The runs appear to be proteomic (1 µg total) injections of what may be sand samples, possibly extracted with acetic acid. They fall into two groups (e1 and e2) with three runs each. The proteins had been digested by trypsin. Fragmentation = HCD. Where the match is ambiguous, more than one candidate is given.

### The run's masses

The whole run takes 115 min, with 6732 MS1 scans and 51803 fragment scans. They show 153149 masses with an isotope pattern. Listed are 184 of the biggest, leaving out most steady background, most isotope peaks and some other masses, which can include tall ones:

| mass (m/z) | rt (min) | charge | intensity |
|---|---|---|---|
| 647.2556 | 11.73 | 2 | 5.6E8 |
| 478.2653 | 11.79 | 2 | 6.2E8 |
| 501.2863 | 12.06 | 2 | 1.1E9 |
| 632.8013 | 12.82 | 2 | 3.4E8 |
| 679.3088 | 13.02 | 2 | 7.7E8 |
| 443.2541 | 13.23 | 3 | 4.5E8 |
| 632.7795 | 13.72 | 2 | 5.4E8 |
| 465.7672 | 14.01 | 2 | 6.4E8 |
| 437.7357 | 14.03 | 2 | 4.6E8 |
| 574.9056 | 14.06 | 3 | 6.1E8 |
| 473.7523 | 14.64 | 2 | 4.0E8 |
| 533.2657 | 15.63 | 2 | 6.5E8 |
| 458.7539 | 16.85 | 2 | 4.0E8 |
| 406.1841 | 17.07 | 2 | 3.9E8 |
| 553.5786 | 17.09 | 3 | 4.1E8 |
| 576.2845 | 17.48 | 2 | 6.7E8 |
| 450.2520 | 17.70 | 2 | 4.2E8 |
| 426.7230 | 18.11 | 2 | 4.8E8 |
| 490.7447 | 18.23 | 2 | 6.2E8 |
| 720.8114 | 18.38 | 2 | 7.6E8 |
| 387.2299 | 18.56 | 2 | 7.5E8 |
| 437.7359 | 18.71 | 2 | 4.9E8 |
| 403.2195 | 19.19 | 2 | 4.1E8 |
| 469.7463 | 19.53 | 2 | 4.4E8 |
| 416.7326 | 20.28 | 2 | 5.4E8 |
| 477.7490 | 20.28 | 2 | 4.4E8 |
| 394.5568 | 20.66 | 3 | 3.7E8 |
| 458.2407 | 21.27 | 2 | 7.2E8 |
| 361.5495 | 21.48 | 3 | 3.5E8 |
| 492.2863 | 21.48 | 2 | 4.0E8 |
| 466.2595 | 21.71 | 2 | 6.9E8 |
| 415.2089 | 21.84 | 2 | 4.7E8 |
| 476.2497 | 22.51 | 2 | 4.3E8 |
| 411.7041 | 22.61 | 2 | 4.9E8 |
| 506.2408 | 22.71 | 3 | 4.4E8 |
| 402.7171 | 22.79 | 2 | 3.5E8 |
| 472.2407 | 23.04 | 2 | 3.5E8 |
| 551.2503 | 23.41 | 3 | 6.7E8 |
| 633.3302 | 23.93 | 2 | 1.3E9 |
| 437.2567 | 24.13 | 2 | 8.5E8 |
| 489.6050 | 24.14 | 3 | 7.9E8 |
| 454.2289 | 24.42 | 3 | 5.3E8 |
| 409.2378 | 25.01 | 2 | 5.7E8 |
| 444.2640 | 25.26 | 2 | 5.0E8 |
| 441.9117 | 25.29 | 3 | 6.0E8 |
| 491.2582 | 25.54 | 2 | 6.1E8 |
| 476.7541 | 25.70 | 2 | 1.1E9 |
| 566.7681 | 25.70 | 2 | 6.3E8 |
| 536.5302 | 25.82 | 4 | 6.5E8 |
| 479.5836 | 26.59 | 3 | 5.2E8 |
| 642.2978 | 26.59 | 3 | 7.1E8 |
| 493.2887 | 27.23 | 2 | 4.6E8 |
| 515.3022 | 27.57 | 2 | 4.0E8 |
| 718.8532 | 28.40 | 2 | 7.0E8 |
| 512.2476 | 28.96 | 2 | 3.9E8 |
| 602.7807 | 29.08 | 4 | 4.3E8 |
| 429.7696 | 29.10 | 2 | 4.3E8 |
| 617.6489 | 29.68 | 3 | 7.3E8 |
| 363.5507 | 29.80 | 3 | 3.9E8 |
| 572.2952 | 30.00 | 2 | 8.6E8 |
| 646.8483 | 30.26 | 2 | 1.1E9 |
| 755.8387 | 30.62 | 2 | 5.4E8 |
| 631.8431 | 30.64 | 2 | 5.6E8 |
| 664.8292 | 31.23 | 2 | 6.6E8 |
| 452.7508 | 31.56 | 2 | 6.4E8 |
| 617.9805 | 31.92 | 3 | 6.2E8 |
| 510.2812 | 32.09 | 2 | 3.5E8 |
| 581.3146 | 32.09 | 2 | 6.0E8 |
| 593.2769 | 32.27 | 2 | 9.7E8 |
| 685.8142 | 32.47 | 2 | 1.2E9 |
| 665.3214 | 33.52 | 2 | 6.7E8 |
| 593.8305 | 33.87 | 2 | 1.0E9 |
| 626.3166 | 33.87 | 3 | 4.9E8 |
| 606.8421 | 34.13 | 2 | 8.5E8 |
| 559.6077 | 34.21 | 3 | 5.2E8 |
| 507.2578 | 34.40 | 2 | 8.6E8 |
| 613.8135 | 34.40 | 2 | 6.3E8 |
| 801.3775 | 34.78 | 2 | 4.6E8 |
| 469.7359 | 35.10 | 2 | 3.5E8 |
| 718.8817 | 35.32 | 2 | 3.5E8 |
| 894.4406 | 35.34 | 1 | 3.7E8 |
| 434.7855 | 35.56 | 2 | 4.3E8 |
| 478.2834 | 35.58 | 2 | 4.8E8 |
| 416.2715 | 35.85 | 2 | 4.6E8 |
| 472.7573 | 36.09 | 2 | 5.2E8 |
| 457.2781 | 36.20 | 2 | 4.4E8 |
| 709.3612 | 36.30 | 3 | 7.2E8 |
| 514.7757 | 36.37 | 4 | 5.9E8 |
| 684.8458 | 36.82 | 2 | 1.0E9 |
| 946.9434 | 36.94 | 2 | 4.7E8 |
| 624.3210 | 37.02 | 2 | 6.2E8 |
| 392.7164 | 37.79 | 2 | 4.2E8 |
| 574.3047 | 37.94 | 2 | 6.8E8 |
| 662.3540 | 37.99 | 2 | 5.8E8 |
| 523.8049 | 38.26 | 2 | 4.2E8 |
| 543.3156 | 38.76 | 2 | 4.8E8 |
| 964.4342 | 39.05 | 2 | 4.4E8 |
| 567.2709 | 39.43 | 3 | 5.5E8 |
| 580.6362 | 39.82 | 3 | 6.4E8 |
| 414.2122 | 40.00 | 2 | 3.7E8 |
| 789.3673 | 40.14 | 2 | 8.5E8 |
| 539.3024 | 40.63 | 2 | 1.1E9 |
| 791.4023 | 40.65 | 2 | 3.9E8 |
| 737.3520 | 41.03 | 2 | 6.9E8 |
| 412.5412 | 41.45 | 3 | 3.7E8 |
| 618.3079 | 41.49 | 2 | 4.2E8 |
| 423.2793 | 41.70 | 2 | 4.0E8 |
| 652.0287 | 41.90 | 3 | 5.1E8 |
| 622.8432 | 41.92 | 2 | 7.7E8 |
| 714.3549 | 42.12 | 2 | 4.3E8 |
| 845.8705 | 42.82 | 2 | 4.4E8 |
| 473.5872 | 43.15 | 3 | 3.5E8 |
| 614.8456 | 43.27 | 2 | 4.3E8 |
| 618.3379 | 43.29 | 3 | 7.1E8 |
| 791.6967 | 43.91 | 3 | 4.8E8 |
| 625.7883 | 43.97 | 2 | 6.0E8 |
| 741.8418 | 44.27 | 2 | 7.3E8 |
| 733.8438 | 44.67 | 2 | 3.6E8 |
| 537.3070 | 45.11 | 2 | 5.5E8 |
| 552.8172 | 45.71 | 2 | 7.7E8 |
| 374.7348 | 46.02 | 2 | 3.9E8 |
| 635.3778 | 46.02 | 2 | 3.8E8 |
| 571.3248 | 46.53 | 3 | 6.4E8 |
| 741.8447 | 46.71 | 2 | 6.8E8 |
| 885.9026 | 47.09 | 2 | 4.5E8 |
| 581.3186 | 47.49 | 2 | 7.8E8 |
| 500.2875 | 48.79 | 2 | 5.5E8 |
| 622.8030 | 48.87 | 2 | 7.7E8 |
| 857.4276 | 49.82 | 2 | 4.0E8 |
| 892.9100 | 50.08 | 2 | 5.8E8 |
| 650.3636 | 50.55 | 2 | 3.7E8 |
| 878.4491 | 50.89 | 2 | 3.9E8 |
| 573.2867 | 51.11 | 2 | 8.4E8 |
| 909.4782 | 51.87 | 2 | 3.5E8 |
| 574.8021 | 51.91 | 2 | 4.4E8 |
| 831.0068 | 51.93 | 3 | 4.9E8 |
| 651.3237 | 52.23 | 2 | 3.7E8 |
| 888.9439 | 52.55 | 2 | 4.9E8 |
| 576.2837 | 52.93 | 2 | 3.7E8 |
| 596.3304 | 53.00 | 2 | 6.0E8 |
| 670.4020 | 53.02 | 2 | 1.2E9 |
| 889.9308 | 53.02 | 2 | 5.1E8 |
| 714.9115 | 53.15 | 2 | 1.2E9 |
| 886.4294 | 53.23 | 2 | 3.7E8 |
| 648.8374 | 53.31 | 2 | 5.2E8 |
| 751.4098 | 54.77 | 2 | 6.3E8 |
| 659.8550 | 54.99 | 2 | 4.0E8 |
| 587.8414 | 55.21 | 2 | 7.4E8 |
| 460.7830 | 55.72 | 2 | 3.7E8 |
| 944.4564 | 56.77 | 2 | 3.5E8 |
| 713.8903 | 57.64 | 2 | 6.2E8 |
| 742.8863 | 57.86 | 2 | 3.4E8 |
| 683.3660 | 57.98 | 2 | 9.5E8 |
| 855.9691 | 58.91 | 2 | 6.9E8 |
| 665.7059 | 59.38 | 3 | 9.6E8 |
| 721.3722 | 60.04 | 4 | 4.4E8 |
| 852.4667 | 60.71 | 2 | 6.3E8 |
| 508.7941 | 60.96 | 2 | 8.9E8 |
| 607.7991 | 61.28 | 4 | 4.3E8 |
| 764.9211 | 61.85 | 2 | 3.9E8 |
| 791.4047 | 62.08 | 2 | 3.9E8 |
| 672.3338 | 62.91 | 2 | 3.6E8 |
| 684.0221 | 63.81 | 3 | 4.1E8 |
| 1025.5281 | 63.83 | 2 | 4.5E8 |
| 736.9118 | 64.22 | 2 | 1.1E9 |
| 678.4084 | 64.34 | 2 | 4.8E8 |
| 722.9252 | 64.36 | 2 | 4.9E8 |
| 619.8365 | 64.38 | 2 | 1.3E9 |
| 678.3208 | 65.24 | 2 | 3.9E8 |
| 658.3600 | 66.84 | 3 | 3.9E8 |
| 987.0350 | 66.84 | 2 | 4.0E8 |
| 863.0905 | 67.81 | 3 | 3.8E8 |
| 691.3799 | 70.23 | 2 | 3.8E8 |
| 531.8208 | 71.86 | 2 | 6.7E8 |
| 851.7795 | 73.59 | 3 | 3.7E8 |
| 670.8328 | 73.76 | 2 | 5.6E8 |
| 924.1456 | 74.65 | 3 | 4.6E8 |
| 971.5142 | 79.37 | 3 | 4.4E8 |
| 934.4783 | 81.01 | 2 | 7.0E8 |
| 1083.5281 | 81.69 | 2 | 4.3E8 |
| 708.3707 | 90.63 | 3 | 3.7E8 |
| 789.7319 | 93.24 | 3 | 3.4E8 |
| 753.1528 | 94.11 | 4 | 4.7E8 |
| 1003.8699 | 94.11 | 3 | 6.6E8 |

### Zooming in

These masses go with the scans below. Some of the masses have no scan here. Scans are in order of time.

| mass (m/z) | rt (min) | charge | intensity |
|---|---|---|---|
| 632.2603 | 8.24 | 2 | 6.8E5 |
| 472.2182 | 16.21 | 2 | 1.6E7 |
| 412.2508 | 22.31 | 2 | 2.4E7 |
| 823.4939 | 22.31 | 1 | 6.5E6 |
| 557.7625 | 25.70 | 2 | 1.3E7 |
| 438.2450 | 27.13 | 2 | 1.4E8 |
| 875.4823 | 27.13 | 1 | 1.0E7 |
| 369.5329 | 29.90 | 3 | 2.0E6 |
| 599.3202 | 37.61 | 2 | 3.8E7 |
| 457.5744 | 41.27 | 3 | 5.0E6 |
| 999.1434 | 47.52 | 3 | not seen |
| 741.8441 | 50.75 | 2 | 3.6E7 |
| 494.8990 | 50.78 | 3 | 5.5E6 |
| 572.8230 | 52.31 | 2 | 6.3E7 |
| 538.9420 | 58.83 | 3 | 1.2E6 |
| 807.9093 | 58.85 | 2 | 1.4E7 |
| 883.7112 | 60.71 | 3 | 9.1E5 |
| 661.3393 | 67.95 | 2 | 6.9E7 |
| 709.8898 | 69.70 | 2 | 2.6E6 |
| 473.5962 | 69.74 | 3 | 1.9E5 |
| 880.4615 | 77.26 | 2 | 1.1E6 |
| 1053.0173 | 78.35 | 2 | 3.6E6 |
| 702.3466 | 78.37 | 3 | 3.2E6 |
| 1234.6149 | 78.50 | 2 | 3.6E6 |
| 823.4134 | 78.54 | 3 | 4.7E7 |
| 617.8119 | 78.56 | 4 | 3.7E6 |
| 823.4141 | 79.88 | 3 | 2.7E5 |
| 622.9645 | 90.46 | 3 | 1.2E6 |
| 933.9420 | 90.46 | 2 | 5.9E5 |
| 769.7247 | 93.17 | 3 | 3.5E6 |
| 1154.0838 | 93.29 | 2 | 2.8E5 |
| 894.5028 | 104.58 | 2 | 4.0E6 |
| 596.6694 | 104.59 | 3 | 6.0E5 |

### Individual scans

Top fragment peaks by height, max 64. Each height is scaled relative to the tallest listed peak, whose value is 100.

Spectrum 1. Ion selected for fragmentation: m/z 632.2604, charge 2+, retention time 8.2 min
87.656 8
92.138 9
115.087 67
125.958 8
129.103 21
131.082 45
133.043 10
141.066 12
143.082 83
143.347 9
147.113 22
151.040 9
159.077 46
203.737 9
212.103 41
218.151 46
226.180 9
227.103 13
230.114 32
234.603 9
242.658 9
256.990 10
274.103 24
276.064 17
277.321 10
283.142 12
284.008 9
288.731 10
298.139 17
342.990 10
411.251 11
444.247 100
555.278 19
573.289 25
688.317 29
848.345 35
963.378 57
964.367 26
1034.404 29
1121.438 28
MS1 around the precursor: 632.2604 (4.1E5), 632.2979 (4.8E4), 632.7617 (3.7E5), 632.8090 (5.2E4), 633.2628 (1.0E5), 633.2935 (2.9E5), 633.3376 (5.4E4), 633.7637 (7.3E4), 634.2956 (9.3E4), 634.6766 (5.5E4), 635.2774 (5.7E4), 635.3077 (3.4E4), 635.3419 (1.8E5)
Candidates, best first:
1. AASADC[+57.0215]DEPEAK (confidence 0.99)
Explained peaks:
115.09 → a2
129.10 → y1-18
131.08 → int AS-28
133.04 → immonium C(cam)
141.07 → int AS-18
143.08 → b2
147.11 → y1
159.08 → int AS
212.10 → b3-18
218.15 → y2
227.10 → int EP
230.11 → b3
274.10 → int SAD
276.06 → int DC[+57.0215]
283.14 → b4-18
298.14 → int PEA
444.25 → y4
555.28 → y5-18
573.29 → y5
688.32 → y6
848.35 → y7
963.38 → y8
1034.40 → y9
1121.44 → y10

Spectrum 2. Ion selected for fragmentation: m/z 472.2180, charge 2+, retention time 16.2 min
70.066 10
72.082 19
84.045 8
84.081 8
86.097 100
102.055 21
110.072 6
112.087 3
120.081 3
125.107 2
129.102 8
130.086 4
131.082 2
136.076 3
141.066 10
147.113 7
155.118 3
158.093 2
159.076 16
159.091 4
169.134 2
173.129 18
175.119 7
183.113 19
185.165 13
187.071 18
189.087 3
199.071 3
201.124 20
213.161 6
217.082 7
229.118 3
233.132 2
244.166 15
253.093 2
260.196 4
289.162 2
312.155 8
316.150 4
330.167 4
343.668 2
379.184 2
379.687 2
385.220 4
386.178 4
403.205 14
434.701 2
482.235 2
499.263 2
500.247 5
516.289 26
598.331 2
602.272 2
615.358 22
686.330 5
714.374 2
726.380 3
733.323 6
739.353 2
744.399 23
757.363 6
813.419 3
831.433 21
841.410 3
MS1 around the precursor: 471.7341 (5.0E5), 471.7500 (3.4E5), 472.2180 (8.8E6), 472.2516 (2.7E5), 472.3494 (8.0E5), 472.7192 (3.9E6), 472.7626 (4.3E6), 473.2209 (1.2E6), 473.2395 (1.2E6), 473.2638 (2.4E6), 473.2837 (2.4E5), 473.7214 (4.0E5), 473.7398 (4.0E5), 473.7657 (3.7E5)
Candidates, best first:
1. GEAWDHTK (confidence 0.85)
Explained peaks:
84.05 → immonium E-18
84.08 → immonium K-17
102.06 → immonium E
110.07 → immonium H
129.10 → y1-18
130.09 → y1-17
147.11 → y1
159.08 → a2
159.09 → immonium W
187.07 → b2
343.67 → y5(2+)
379.18 → y6(2+)
385.22 → y3
434.70 → y7-18(2+)
482.24 → y4-18
500.25 → y4
686.33 → y5
739.35 → y6-18
757.36 → y6

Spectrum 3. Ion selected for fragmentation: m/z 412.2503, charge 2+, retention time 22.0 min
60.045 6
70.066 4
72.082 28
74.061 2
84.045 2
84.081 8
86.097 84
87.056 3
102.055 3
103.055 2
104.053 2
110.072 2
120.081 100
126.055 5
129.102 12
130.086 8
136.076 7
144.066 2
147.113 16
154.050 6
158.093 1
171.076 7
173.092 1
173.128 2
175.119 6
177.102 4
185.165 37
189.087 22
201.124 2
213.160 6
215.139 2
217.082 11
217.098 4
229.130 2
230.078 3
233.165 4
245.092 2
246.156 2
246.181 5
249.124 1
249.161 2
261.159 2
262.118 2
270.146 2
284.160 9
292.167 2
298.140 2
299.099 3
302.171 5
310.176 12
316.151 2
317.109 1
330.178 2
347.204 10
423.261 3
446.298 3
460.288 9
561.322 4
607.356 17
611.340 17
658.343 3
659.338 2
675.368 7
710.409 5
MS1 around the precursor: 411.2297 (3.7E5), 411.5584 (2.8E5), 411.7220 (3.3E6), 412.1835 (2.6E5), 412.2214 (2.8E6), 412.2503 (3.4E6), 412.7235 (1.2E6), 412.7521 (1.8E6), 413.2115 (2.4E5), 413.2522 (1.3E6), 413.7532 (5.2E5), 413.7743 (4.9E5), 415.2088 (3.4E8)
Candidates, best first:
1. LVSTLYK (confidence 0.98)
Explained peaks:
60.05 → immonium S
72.08 → immonium V
74.06 → immonium T
84.08 → immonium K-17
86.10 → immonium L/I
129.10 → y1-18
130.09 → y1-17
136.08 → immonium Y
147.11 → y1
171.08 → int ST-18
185.17 → a2
189.09 → int ST
213.16 → b2
215.14 → int TL
284.16 → int STL-18
292.17 → y2-18
302.17 → int STL
310.18 → y2
423.26 → y3
611.34 → y5
710.41 → y6

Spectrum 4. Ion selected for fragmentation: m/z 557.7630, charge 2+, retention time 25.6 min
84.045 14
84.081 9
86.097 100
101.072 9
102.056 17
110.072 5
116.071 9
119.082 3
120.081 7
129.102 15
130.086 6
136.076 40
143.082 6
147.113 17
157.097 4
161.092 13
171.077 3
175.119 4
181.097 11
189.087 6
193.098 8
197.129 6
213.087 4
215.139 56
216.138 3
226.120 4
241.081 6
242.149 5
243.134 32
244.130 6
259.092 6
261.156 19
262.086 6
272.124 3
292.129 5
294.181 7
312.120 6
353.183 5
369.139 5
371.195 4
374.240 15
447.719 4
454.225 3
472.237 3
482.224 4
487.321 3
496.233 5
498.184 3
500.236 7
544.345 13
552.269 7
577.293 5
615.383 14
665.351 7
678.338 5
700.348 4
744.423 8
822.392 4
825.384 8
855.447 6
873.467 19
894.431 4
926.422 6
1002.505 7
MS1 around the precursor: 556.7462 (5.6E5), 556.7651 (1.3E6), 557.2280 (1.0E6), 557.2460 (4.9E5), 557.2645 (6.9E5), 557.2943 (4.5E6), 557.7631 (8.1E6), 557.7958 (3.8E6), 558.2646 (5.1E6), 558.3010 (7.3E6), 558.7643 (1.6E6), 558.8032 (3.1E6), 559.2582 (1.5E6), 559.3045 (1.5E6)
Candidates, best first:
1. STTC[+57.0215]IEEFK (confidence 0.90)
Explained peaks:
84.05 → immonium E-18
84.08 → immonium K-17
86.10 → immonium L/I
102.06 → immonium E
120.08 → immonium F
129.10 → y1-18
130.09 → y1-17
147.11 → y1
161.09 → a2
171.08 → b2-18
189.09 → b2
272.12 → b3-18
294.18 → y2
552.27 → y4
665.35 → y5
825.38 → y6
926.42 → y7

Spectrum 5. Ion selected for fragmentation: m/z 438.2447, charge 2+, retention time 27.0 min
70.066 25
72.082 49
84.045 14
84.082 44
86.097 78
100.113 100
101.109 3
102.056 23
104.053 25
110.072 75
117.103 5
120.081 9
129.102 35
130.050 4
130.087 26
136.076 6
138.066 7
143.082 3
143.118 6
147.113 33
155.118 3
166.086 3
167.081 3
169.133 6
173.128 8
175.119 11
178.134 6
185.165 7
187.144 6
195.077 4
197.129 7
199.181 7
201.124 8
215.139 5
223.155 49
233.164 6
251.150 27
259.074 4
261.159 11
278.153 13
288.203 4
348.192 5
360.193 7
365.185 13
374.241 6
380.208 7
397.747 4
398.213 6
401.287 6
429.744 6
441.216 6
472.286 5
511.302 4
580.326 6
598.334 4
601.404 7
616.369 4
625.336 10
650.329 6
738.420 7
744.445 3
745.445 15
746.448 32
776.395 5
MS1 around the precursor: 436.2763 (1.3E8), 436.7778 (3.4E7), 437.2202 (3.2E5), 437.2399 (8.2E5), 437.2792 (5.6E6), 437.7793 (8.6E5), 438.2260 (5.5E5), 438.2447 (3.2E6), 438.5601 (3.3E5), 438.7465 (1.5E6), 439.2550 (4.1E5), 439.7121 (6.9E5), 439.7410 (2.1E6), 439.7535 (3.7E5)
Candidates, best first:
1. HIFLSMK (confidence 0.99)
Explained peaks:
84.08 → immonium K-17
86.10 → immonium L/I
104.05 → immonium M
110.07 → immonium H
120.08 → immonium F
129.10 → y1-18
130.09 → y1-17
147.11 → y1
173.13 → int LS-28
201.12 → int LS
223.16 → a2
233.16 → int IF-28
251.15 → b2
261.16 → int IF
278.15 → y2
348.19 → int FLS
365.19 → y3
374.24 → int IFL
380.21 → b3-18
511.30 → b4
580.33 → b5-18
598.33 → b5
625.34 → y5
738.42 → y6

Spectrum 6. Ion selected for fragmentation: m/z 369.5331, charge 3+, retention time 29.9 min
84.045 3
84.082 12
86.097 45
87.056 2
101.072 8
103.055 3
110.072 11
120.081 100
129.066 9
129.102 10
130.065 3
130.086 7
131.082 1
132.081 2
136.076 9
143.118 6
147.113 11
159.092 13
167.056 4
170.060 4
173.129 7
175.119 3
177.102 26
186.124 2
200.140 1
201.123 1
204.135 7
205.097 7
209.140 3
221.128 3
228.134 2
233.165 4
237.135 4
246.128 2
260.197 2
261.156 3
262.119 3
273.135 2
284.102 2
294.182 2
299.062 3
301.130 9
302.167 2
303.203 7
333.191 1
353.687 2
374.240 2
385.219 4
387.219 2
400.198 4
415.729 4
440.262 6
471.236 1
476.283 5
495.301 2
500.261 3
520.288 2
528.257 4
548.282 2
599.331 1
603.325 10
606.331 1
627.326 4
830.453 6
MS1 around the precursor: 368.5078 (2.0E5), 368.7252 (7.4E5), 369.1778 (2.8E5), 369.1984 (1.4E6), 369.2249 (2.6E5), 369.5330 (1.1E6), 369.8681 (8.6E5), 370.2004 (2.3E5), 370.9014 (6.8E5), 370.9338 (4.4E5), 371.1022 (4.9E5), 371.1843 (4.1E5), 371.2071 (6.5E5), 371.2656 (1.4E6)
Candidates, best first: not identified

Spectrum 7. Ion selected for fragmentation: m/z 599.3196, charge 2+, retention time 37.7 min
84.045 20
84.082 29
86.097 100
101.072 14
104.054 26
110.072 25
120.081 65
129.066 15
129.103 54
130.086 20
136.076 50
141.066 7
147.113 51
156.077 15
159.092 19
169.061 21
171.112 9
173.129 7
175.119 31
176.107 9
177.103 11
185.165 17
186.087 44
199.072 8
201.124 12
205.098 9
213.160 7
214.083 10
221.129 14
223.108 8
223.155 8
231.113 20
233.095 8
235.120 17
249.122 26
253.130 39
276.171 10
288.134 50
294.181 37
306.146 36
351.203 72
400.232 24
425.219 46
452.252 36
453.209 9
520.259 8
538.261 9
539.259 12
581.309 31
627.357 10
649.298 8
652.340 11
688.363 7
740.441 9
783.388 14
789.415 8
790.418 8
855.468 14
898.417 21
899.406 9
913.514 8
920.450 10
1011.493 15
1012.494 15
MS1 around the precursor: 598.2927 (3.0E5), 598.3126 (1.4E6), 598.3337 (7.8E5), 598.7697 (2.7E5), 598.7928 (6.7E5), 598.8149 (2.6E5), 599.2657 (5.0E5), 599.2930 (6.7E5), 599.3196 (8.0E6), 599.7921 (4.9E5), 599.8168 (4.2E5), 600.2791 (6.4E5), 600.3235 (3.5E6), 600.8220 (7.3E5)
Candidates, best first: none found

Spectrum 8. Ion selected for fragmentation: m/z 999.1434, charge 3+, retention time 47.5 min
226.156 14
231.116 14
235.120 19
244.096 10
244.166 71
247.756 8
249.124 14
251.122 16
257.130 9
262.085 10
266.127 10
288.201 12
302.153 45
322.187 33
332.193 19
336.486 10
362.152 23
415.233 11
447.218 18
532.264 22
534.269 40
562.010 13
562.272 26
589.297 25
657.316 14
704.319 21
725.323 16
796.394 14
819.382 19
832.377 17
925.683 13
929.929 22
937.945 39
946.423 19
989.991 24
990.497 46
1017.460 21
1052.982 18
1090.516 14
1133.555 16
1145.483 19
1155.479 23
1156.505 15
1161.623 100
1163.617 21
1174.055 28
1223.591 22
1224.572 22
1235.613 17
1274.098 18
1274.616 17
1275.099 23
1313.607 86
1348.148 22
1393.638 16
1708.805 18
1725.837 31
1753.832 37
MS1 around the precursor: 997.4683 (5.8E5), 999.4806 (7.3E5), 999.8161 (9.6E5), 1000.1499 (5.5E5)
Candidates, best first:
1. AVMFTVEITEPHQQAPGAAANQDAADNAK (confidence 0.99)
Explained peaks:
251.12 → y5-17(2+)
302.15 → b3
332.19 → y3
447.22 → y4
532.26 → b5-18
562.27 → int PHQQA
589.30 → y6
657.32 → y14(2+)
704.32 → y7
832.38 → y8
937.95 → y19(2+)
946.42 → y9
989.99 → b19(2+)
990.50 → b19(2+) iso1
1017.46 → y10
1052.98 → y21(2+)
1174.06 → y23(2+)
1223.59 → y24(2+)
1274.10 → y25(2+)
1275.10 → b25(2+)
1313.61 → y14

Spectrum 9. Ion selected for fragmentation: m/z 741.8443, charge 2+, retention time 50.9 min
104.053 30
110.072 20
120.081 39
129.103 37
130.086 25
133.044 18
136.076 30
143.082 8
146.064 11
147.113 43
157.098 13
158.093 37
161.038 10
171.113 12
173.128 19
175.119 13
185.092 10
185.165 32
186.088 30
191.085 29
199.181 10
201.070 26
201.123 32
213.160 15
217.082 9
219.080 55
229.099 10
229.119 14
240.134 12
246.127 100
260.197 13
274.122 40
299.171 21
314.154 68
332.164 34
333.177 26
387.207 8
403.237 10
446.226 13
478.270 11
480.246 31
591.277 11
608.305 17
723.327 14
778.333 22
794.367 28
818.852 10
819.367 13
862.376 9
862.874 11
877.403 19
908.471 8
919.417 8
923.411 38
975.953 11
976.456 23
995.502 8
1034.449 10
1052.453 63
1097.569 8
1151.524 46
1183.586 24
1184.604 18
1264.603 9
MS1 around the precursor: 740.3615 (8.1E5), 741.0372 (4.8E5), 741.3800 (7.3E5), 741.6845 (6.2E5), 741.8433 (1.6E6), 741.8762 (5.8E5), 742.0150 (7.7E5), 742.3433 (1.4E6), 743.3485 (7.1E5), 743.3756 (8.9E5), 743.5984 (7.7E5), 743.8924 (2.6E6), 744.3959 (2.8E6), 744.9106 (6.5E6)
Candidates, best first:
1. MSIVEEADQFGEK (confidence 0.99)
Explained peaks:
104.05 → immonium M
120.08 → immonium F
129.10 → y1-18
130.09 → y1-17
147.11 → y1
173.13 → int SI-28
185.17 → int IV-28
191.09 → a2
201.07 → b2-18
201.12 → int SI
213.16 → int IV
219.08 → b2
229.12 → int VE
314.15 → b3-18
332.16 → b3
333.18 → y3
480.25 → y4
591.28 → y5-17
608.31 → y5
723.33 → y6
794.37 → y7
923.41 → y8
1034.45 → y9-18
1052.45 → y9
1151.52 → y10
1264.60 → y11

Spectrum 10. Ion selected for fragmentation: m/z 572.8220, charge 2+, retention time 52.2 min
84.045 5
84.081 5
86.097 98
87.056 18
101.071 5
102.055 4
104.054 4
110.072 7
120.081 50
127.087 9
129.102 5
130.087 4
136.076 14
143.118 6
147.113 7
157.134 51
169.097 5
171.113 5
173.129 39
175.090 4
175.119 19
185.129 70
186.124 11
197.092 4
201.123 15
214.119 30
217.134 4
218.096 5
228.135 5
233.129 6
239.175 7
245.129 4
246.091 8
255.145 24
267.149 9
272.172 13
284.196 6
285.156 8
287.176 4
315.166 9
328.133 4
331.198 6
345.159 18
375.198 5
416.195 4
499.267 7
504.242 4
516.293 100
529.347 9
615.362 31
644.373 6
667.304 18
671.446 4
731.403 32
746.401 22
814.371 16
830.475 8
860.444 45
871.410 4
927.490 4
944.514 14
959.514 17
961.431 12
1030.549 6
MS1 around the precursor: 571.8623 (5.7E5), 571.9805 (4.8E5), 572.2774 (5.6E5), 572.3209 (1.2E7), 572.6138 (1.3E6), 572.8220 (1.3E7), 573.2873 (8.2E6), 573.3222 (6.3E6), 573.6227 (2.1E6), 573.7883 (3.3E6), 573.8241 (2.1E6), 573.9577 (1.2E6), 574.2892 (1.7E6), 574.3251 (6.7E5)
Candidates, best first:
1. SLNVSDLLQR (confidence 0.95)
Explained peaks:
84.05 → immonium Q-17
86.10 → immonium L/I
87.06 → immonium N
101.07 → immonium Q
173.13 → a2
175.12 → y1
201.12 → b2
315.17 → b3
529.35 → y4
644.37 → y5
731.40 → y6
830.48 → y7
927.49 → y8-17
944.51 → y8

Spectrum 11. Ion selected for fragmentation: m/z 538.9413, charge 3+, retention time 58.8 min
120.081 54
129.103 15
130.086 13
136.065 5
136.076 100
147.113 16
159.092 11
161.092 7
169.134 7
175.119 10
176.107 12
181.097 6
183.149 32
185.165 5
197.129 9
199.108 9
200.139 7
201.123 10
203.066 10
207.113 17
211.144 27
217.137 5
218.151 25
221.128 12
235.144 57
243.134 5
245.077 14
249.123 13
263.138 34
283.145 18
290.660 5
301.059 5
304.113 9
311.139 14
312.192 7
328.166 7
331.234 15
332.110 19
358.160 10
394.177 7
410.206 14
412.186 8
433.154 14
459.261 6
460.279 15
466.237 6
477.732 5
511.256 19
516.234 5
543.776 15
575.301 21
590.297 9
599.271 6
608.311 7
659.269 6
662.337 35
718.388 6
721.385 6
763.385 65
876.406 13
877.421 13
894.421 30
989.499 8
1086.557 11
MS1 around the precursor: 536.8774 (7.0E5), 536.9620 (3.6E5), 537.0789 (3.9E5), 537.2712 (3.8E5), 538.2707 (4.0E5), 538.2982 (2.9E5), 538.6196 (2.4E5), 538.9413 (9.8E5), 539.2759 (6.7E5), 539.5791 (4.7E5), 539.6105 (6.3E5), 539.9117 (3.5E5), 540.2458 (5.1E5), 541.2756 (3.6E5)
Candidates, best first:
1. VYFTPLMTSDELAK (confidence 0.99)
Explained peaks:
120.08 → immonium F
129.10 → y1-18
130.09 → y1-17
136.08 → immonium Y
147.11 → y1
181.10 → int TP-18
183.15 → int PL-28
199.11 → int TP
200.14 → y2-18
201.12 → y2-17
203.07 → int SD
211.14 → int PL
218.15 → y2
221.13 → int FT-28
235.14 → a2
243.13 → int EL
245.08 → int DE
249.12 → int FT
263.14 → b2
283.15 → int YF-28
304.11 → int TSD
311.14 → int YF
312.19 → int TPL
331.23 → y3
332.11 → int SDE
358.16 → int DEL
394.18 → int YFT-18
410.21 → b3
412.19 → int YFT
433.15 → int TSDE
459.26 → int FTPL
460.28 → y4
511.26 → b4
543.78 → y10-18(2+)
575.30 → y5
590.30 → b5-18
608.31 → b5
662.34 → y6
721.39 → b6
763.39 → y7
876.41 → y8-18
894.42 → y8
989.50 → y9-18
1086.56 → y10-18

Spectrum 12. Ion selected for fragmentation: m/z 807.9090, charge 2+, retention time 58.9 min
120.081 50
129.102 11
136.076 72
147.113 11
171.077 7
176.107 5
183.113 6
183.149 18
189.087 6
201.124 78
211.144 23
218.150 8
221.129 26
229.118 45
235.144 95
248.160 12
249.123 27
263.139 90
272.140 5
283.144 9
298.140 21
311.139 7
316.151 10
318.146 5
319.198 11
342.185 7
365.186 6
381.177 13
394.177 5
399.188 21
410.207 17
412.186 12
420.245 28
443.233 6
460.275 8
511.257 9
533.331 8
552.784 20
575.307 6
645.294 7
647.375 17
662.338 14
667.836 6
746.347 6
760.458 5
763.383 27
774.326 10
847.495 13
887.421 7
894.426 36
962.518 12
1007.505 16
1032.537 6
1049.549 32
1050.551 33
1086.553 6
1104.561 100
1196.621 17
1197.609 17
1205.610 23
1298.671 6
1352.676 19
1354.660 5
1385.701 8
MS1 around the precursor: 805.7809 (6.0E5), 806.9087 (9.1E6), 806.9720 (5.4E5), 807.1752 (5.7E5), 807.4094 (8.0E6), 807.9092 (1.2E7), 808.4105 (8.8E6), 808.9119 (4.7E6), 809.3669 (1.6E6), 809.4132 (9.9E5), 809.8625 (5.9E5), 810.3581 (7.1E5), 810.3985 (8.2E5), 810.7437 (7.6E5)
The same neutral mass as scan 11, at another charge and at about the same time. Recurring here: scan 11's b4, y1, y2, y4, y5, y6, y7 and y8.
Candidates, best first:
1. VYFTPLMTSDELAK (confidence 0.99)
Explained peaks:
120.08 → immonium F
129.10 → y1-18
136.08 → immonium Y
147.11 → y1
171.08 → int TS-18
183.15 → int PL-28
189.09 → int TS
201.12 → y2-17
211.14 → int PL
218.15 → y2
221.13 → int FT-28
235.14 → a2
249.12 → int FT
263.14 → b2
283.14 → int YF-28
311.14 → int YF
342.19 → int PLM
394.18 → int YFT-18
410.21 → b3
412.19 → int YFT
443.23 → int TPLM
460.28 → y4
511.26 → b4
552.78 → y10(2+)
575.31 → y5
645.29 → int PLMTSD
662.34 → y6
667.84 → y12-18(2+)
763.38 → y7
894.43 → y8
1007.51 → y9
1086.55 → y10-18
1104.56 → y10
1205.61 → y11
1352.68 → y12
Another precursor seems to contribute: DLSTFSDSLNITATK, charge 2, m/z 806.91; its peaks: b2 229.12, y2 248.16, b3 316.15, y3 319.20, y4 420.25, y5 533.33, y6 647.38, y7 760.46, y8 847.50, y9 962.52, y10 1049.55, y11 1196.62

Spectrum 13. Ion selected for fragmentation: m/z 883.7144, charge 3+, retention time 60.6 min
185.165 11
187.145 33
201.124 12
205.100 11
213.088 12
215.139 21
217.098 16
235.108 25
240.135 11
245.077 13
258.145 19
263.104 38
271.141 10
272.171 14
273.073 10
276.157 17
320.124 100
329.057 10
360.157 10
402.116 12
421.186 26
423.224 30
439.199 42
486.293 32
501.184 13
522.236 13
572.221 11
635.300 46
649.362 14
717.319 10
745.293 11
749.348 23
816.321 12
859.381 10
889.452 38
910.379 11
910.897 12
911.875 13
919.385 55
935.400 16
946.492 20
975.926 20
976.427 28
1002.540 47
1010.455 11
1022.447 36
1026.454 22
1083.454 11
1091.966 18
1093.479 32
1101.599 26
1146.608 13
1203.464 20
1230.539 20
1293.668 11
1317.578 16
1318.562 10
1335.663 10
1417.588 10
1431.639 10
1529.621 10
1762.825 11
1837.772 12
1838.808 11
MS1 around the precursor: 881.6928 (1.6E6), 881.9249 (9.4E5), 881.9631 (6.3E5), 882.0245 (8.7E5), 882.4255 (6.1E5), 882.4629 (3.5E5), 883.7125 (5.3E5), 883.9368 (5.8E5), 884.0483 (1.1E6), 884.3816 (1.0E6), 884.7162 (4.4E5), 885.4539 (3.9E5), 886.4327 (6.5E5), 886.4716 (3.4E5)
Candidates, best first:
1. FDGFMTIGSFDNSHASGENPDFEK (confidence 0.99)
Explained peaks:
187.15 → int TI-28
213.09 → int PD
215.14 → int TI
235.11 → a2
258.15 → y2-18
263.10 → b2
276.16 → y2
320.12 → b3
360.16 → int PDF
423.22 → y3
635.30 → y5
749.35 → y6
910.38 → y17-18(2+)
919.39 → y17(2+)
935.40 → y8
975.93 → y18(2+)
976.43 → y18(2+) iso1
1022.45 → y9
1026.45 → y19(2+)
1083.45 → y20-17(2+)
1091.97 → y20(2+)
1093.48 → y10
1230.54 → y11
1317.58 → y12
1431.64 → y13
1529.62 → y14-17
1837.77 → y17

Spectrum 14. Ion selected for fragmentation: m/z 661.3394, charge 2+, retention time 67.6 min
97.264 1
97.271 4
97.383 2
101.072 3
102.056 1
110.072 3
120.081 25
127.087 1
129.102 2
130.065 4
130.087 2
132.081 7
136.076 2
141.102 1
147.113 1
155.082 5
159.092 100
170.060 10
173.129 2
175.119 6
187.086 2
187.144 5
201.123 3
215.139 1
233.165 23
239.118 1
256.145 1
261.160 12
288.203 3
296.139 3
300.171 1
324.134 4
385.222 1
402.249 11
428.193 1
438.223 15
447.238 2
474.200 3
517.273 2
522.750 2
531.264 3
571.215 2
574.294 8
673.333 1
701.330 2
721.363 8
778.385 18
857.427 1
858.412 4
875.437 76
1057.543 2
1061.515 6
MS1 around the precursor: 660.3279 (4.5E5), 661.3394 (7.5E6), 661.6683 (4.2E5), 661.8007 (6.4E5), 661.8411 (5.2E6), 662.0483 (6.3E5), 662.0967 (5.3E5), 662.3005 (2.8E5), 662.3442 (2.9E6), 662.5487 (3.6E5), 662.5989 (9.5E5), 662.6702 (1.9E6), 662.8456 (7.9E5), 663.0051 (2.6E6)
Candidates, best first:
1. FLWPGFGDNIR (confidence 0.99)
Explained peaks:
120.08 → immonium F
127.09 → int PG-28
155.08 → int PG
159.09 → immonium W
175.12 → y1
233.17 → a2
261.16 → b2
288.20 → y2
300.17 → int LW
385.22 → y3-17
402.25 → y3
438.22 → y8(2+)
447.24 → b3
474.20 → int PGFGD
517.27 → y4
522.75 → y9-17(2+)
531.26 → y9(2+)
574.29 → y5
721.36 → y6
778.39 → y7
857.43 → y8-18
858.41 → y8-17
875.44 → y8
1061.52 → y9

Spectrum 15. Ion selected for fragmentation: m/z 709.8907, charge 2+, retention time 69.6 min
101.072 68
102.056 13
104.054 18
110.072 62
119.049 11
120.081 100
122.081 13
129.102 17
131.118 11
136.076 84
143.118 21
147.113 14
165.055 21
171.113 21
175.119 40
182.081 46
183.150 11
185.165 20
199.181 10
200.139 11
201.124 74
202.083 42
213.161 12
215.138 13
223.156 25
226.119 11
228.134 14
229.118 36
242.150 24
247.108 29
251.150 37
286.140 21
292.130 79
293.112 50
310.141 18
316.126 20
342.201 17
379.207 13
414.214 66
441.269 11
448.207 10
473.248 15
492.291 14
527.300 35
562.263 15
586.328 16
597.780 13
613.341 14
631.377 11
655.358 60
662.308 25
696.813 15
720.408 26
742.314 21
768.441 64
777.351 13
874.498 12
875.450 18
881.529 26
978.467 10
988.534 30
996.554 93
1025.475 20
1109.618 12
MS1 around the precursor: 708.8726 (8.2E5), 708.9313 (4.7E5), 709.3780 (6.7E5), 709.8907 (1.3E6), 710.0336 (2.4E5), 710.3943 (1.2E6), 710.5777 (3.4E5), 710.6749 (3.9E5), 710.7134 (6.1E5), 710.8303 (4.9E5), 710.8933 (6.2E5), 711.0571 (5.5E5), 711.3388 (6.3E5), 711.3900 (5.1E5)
Candidates, best first:
1. YIHLQLIDIQY (confidence 0.99)
Explained peaks:
101.07 → immonium Q
110.07 → immonium H
136.08 → immonium Y
182.08 → y1
292.13 → y2-18
293.11 → y2-17
310.14 → y2
342.20 → int LID
379.21 → int HLQ
414.21 → b3
441.27 → b7(2+)
492.29 → int IHLQ
527.30 → b4
655.36 → b5
768.44 → b6
875.45 → y7-17
881.53 → b7
988.53 → y8-17
996.55 → b8

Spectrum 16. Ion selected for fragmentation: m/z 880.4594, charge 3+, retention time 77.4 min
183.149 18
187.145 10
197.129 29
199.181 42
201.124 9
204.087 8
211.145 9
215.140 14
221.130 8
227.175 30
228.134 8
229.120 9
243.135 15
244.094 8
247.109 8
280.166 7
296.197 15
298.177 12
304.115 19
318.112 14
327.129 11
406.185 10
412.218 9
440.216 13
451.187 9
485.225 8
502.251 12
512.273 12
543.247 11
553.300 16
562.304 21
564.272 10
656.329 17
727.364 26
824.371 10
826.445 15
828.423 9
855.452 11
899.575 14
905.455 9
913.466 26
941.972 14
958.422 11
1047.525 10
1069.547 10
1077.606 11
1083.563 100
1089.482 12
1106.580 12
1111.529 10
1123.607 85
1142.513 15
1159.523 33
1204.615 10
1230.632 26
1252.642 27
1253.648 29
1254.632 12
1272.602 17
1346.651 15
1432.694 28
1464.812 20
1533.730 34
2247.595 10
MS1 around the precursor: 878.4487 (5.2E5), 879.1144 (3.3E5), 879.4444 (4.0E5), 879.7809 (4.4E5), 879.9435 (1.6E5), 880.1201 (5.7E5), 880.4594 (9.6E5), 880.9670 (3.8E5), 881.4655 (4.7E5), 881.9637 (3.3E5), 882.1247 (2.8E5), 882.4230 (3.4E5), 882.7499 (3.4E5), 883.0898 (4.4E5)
Candidates, best first:
1. LPDNLSFEDGALIEPLSVAIHAC[+57.0215]R via the M+2 peak (confidence 0.90)
Explained peaks:
183.15 → a2
211.15 → b2
244.09 → int DGA
298.18 → a3
327.13 → int PDN
406.19 → y3
412.22 → a4
440.22 → b4
543.25 → y4
553.30 → b5
562.30 → y10(2+)
656.33 → y5
727.36 → y6
826.45 → y7
913.47 → y8
1106.58 → y10-17
1123.61 → y10
1142.51 → b11-17
1159.52 → b11
1252.64 → y11
1253.65 → y11 iso1
1272.60 → b12

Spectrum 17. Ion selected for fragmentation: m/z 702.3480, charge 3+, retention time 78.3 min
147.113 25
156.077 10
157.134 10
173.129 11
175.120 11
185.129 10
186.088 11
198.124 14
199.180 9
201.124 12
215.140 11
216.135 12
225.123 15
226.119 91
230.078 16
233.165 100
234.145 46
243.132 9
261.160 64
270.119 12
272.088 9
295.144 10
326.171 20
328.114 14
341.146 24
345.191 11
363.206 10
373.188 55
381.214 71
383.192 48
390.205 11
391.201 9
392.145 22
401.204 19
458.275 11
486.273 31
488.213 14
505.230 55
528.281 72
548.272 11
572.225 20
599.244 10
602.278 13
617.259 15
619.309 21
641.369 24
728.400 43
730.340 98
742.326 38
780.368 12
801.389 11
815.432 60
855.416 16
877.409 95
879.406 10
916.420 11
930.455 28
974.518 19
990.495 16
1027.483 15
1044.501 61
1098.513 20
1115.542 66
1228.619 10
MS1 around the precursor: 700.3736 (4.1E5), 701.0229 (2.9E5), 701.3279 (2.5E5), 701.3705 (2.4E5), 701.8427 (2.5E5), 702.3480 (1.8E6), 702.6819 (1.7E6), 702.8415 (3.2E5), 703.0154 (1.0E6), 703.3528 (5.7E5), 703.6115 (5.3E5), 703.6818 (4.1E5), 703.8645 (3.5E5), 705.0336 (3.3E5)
Candidates, best first:
1. LFEDPQFLANDSSLFFSK (confidence 0.99)
Explained peaks:
147.11 → y1
157.13 → int LA-28
173.13 → int SL-28
185.13 → int LA
186.09 → int AN
198.12 → int PQ-28
201.12 → int SL
216.14 → y2-18
226.12 → int PQ
230.08 → int ND
233.17 → a2
234.15 → y2
261.16 → b2
295.14 → int FF
341.15 → int DPQ
363.21 → y3-18
373.19 → int PQF
381.21 → y3
390.21 → b3
392.15 → int FED
486.27 → int PQFL
488.21 → int DPQF
505.23 → b4
528.28 → y4
602.28 → b5
641.37 → y5
728.40 → y6
730.34 → b6
815.43 → y7
877.41 → b7
930.46 → y8
990.50 → b8
1027.48 → y9-17
1044.50 → y9
1098.51 → y10-17
1115.54 → y10
1228.62 → y11

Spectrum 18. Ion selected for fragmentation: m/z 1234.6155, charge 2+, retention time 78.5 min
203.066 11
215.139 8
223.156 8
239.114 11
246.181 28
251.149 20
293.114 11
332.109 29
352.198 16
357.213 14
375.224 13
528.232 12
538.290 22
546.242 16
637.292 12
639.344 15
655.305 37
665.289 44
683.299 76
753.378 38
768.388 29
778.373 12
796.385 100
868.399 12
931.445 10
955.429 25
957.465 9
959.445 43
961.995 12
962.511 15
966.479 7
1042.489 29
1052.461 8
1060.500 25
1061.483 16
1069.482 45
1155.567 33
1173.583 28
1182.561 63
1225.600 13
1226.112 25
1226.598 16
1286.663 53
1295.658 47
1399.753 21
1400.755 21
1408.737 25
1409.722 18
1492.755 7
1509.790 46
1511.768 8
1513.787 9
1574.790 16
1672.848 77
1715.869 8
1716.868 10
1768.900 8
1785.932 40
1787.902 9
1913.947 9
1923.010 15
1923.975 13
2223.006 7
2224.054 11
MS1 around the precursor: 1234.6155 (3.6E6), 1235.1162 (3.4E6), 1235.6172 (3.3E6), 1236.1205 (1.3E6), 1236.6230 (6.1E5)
Candidates, best first:
1. SDELTHLYTLILNSDNTYEVK (confidence 0.99)
Explained peaks:
203.07 → b2
215.14 → int LT
223.16 → int HL-28
239.11 → int TH
246.18 → y2
251.15 → int HL
293.11 → int YE
332.11 → b3
352.20 → int LTH
357.21 → y3-18
375.22 → y3
528.23 → b5-18
538.29 → y4
546.24 → b5
639.34 → y5
655.31 → a6
665.29 → b6-18
683.30 → b6
753.38 → y6
768.39 → a7
778.37 → b7-18
796.39 → b7
868.40 → y7
955.43 → y8
957.47 → b17-17(2+)
959.45 → b8
962.00 → y16(2+)
1042.49 → b9-18
1052.46 → y9-17
1060.50 → b9
1069.48 → y9
1155.57 → b10-18
1173.58 → b10
1182.56 → y10
1225.60 → p-18(2+)
1226.11 → p-17(2+)
1286.66 → b11
1295.66 → y11
1399.75 → b12
1400.76 → b12 iso1
1408.74 → y12
1492.76 → y13-17
1509.79 → y13
1513.79 → b13
1672.85 → y14
1715.87 → b15
1716.87 → b15 iso1
1768.90 → y15-17
1785.93 → y15
1913.95 → b17-17
1923.01 → y16

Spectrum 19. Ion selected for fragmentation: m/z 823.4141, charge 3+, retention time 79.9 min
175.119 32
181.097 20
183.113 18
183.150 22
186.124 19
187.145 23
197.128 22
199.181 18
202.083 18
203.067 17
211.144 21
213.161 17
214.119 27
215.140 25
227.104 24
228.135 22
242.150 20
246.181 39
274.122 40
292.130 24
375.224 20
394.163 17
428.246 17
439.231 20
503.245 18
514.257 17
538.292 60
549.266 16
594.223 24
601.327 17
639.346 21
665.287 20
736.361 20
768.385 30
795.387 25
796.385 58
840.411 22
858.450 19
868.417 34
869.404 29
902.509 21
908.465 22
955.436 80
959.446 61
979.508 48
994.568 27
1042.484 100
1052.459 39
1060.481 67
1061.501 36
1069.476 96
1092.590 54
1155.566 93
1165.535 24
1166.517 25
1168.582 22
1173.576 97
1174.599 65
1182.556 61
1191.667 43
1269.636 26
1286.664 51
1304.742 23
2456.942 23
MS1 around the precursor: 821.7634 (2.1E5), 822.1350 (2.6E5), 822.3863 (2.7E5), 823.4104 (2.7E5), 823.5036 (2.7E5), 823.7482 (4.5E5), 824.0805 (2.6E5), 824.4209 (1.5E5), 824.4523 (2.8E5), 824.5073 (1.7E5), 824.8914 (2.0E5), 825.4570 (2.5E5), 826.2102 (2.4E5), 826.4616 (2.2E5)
Same neutral mass as scan 18, in a different charge state. Recurring here: scan 18's y2, y3, y4, y5, y7, y8, y9 and y10.
Candidates, best first:
1. SDELTHLYTLILNSDNTYEVK (confidence 0.99)
Explained peaks:
187.15 → int LT-28
197.13 → int LT-18
202.08 → int NS
203.07 → b2
215.14 → int LT
228.14 → int LN
246.18 → y2
375.22 → y3
394.16 → int TYE
538.29 → y4
639.35 → y5
665.29 → b6-18
736.36 → y6-17
768.39 → a7
796.39 → b7
868.42 → y7
955.44 → y8
959.45 → b8
1042.48 → b9-18
1052.46 → y9-17
1060.48 → b9
1069.48 → y9
1155.57 → b10-18
1165.54 → y10-17
1173.58 → b10
1182.56 → y10
1286.66 → b11

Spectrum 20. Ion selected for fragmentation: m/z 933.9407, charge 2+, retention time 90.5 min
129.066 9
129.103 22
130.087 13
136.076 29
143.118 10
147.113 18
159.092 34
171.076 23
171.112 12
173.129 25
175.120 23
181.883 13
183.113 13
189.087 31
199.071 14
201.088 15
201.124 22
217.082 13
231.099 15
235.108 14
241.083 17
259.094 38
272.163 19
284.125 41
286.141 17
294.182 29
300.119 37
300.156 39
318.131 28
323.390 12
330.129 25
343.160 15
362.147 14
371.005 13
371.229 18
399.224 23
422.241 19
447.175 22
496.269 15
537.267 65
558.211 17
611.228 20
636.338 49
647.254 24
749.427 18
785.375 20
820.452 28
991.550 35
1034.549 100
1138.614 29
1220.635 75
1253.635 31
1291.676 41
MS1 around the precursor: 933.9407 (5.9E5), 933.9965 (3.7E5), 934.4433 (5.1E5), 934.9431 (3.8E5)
Candidates, best first:
1. TSEEEAWVDAIVDQFK (confidence 0.99)
Explained peaks:
129.10 → y1-18
130.09 → y1-17
147.11 → y1
159.09 → immonium W
171.08 → b2-18
189.09 → b2
199.07 → int SE-18
201.09 → int EA
217.08 → int SE
231.10 → int EE-28
241.08 → int EE-18
259.09 → int EE
286.14 → int VDA
294.18 → y2
300.12 → b3-18
300.16 → int DAI
318.13 → b3
330.13 → int EEA
343.16 → int VDQ
399.22 → int VDAI
422.24 → y3
447.18 → b4
537.27 → y4
558.21 → b5-18
636.34 → y5
647.25 → b6
749.43 → y6
820.45 → y7
1034.55 → y9
1220.64 → y10
1291.68 → y11

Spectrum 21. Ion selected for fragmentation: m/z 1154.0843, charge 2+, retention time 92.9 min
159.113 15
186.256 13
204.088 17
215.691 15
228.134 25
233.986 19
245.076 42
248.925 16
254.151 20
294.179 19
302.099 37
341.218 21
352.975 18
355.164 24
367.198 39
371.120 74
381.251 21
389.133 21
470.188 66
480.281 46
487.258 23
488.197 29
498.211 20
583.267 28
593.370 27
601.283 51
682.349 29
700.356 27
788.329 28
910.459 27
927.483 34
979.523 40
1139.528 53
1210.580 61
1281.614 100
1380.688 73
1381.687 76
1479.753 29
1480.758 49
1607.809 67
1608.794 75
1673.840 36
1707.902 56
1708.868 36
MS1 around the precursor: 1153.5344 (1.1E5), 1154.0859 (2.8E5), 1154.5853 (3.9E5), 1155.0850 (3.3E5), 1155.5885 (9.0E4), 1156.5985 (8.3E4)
Candidates, best first:
1. DEGSVLVQVVAAC[+57.0215]GEEAILGYK (confidence 0.99)
Explained peaks:
228.13 → int VQ
245.08 → b2
302.10 → b3
341.22 → int LVQ
367.20 → y3
371.12 → b4-18
389.13 → b4
470.19 → b5-18
480.28 → y4
488.20 → b5
583.27 → b6-18
593.37 → y5
601.28 → b6
682.35 → b7-18
700.36 → b7
910.46 → b9-17
927.48 → b9
979.52 → y9
1139.53 → y10
1210.58 → y11
1281.61 → y12
1380.69 → y13
1381.69 → y13 iso1
1479.75 → y14
1480.76 → y14 iso1
1607.81 → y15

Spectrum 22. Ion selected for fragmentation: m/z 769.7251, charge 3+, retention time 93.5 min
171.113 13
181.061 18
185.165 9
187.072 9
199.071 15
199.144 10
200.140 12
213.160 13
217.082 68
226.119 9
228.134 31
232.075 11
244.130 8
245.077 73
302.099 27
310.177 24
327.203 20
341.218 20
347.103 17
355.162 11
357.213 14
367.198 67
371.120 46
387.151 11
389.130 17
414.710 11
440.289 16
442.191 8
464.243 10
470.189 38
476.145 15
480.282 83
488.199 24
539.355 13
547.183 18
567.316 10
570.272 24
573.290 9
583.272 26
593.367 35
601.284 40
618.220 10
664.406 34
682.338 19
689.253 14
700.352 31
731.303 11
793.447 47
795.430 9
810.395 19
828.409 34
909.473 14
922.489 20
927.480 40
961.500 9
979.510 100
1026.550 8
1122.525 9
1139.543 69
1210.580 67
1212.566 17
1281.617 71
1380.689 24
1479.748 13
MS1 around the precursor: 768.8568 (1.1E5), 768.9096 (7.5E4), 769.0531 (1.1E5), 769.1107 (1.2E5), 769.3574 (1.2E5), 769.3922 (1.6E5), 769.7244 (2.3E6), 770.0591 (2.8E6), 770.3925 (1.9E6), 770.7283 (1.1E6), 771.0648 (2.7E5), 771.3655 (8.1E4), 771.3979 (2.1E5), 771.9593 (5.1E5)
Same neutral mass as scan 21, in a different charge state. The peaks in common include that scan's y4, y5, y9, y10, y11, y12, y13 and y14.
Candidates, best first:
1. DEGSVLVQVVAAC[+57.0215]GEEAILGYK (confidence 0.99)
Explained peaks:
171.11 → int VA
185.17 → int VL-28
187.07 → int EG
199.14 → int VV
200.14 → int VQ-28
213.16 → int VL
217.08 → a2
226.12 → int GSV-18
228.13 → int VQ
232.08 → int AC[+57.0215]
244.13 → int GSV
245.08 → b2
302.10 → b3
310.18 → y2
327.20 → int VQV
341.22 → int LVQ
347.10 → int C[+57.0215]GE
357.21 → int GSVL
367.20 → y3
371.12 → b4-18
387.15 → int GEEA
389.13 → b4
440.29 → int VLVQ
470.19 → b5-18
476.15 → int C[+57.0215]GEE
480.28 → y4
488.20 → b5
570.27 → y10(2+)
573.29 → a6
583.27 → b6-18
593.37 → y5
601.28 → b6
664.41 → y6
682.34 → b7-18
700.35 → b7
793.45 → y7
810.40 → b8-18
828.41 → b8
909.47 → b9-18
922.49 → y8
927.48 → b9
961.50 → y9-18
979.51 → y9
1026.55 → b10
1122.53 → y10-17
1139.54 → y10
1210.58 → y11
1281.62 → y12
1380.69 → y13
1479.75 → y14

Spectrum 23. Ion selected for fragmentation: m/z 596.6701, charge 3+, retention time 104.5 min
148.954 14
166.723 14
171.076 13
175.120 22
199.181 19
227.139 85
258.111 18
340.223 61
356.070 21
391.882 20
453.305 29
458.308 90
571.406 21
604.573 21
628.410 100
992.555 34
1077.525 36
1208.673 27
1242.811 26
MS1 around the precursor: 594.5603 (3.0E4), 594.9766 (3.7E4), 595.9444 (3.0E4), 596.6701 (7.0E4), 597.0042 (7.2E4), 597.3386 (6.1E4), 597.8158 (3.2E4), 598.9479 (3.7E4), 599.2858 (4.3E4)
Candidates, best first:
1. [+42.0106]-ALLLQSETDFGLGLLR (confidence 0.90)
Explained peaks:
175.12 → y1
227.14 → b2
340.22 → b3
453.31 → b4
458.31 → y4
628.41 → y6

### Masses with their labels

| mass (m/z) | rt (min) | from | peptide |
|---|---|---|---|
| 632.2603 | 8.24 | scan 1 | AASADC[+57.0215]DEPEAK |
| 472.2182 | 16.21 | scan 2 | GEAWDHTK |
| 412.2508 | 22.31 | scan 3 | LVSTLYK |
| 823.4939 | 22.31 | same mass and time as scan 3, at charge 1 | LVSTLYK |
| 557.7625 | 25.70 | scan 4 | STTC[+57.0215]IEEFK |
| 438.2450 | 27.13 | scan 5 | HIFLSMK |
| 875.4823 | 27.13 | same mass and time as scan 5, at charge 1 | HIFLSMK |
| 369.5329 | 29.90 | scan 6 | no label |
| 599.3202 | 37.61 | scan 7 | no label |
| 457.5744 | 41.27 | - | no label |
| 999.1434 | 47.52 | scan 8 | AVMFTVEITEPHQQAPGAAANQDAADNAK |
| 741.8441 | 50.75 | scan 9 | MSIVEEADQFGEK |
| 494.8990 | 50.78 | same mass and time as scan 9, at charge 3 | MSIVEEADQFGEK |
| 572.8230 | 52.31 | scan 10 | SLNVSDLLQR |
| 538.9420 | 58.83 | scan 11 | VYFTPLMTSDELAK |
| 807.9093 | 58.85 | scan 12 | VYFTPLMTSDELAK |
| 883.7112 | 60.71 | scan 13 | FDGFMTIGSFDNSHASGENPDFEK |
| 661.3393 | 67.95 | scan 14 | FLWPGFGDNIR |
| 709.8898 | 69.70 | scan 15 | YIHLQLIDIQY |
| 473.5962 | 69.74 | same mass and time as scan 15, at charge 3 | YIHLQLIDIQY |
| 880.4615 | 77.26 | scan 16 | LPDNLSFEDGALIEPLSVAIHAC[+57.0215]R via the M+2 peak |
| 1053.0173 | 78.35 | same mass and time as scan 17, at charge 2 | LFEDPQFLANDSSLFFSK |
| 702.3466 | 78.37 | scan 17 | LFEDPQFLANDSSLFFSK |
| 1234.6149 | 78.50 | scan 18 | SDELTHLYTLILNSDNTYEVK |
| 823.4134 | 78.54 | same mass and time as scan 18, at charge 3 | SDELTHLYTLILNSDNTYEVK |
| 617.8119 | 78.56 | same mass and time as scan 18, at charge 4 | SDELTHLYTLILNSDNTYEVK |
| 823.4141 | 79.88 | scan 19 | SDELTHLYTLILNSDNTYEVK |
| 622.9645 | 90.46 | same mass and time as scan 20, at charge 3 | TSEEEAWVDAIVDQFK |
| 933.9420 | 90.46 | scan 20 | TSEEEAWVDAIVDQFK |
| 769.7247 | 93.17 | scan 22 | DEGSVLVQVVAAC[+57.0215]GEEAILGYK |
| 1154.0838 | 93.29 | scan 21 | DEGSVLVQVVAAC[+57.0215]GEEAILGYK |
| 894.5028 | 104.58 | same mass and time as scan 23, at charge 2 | [+42.0106]-ALLLQSETDFGLGLLR |
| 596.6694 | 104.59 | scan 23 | [+42.0106]-ALLLQSETDFGLGLLR |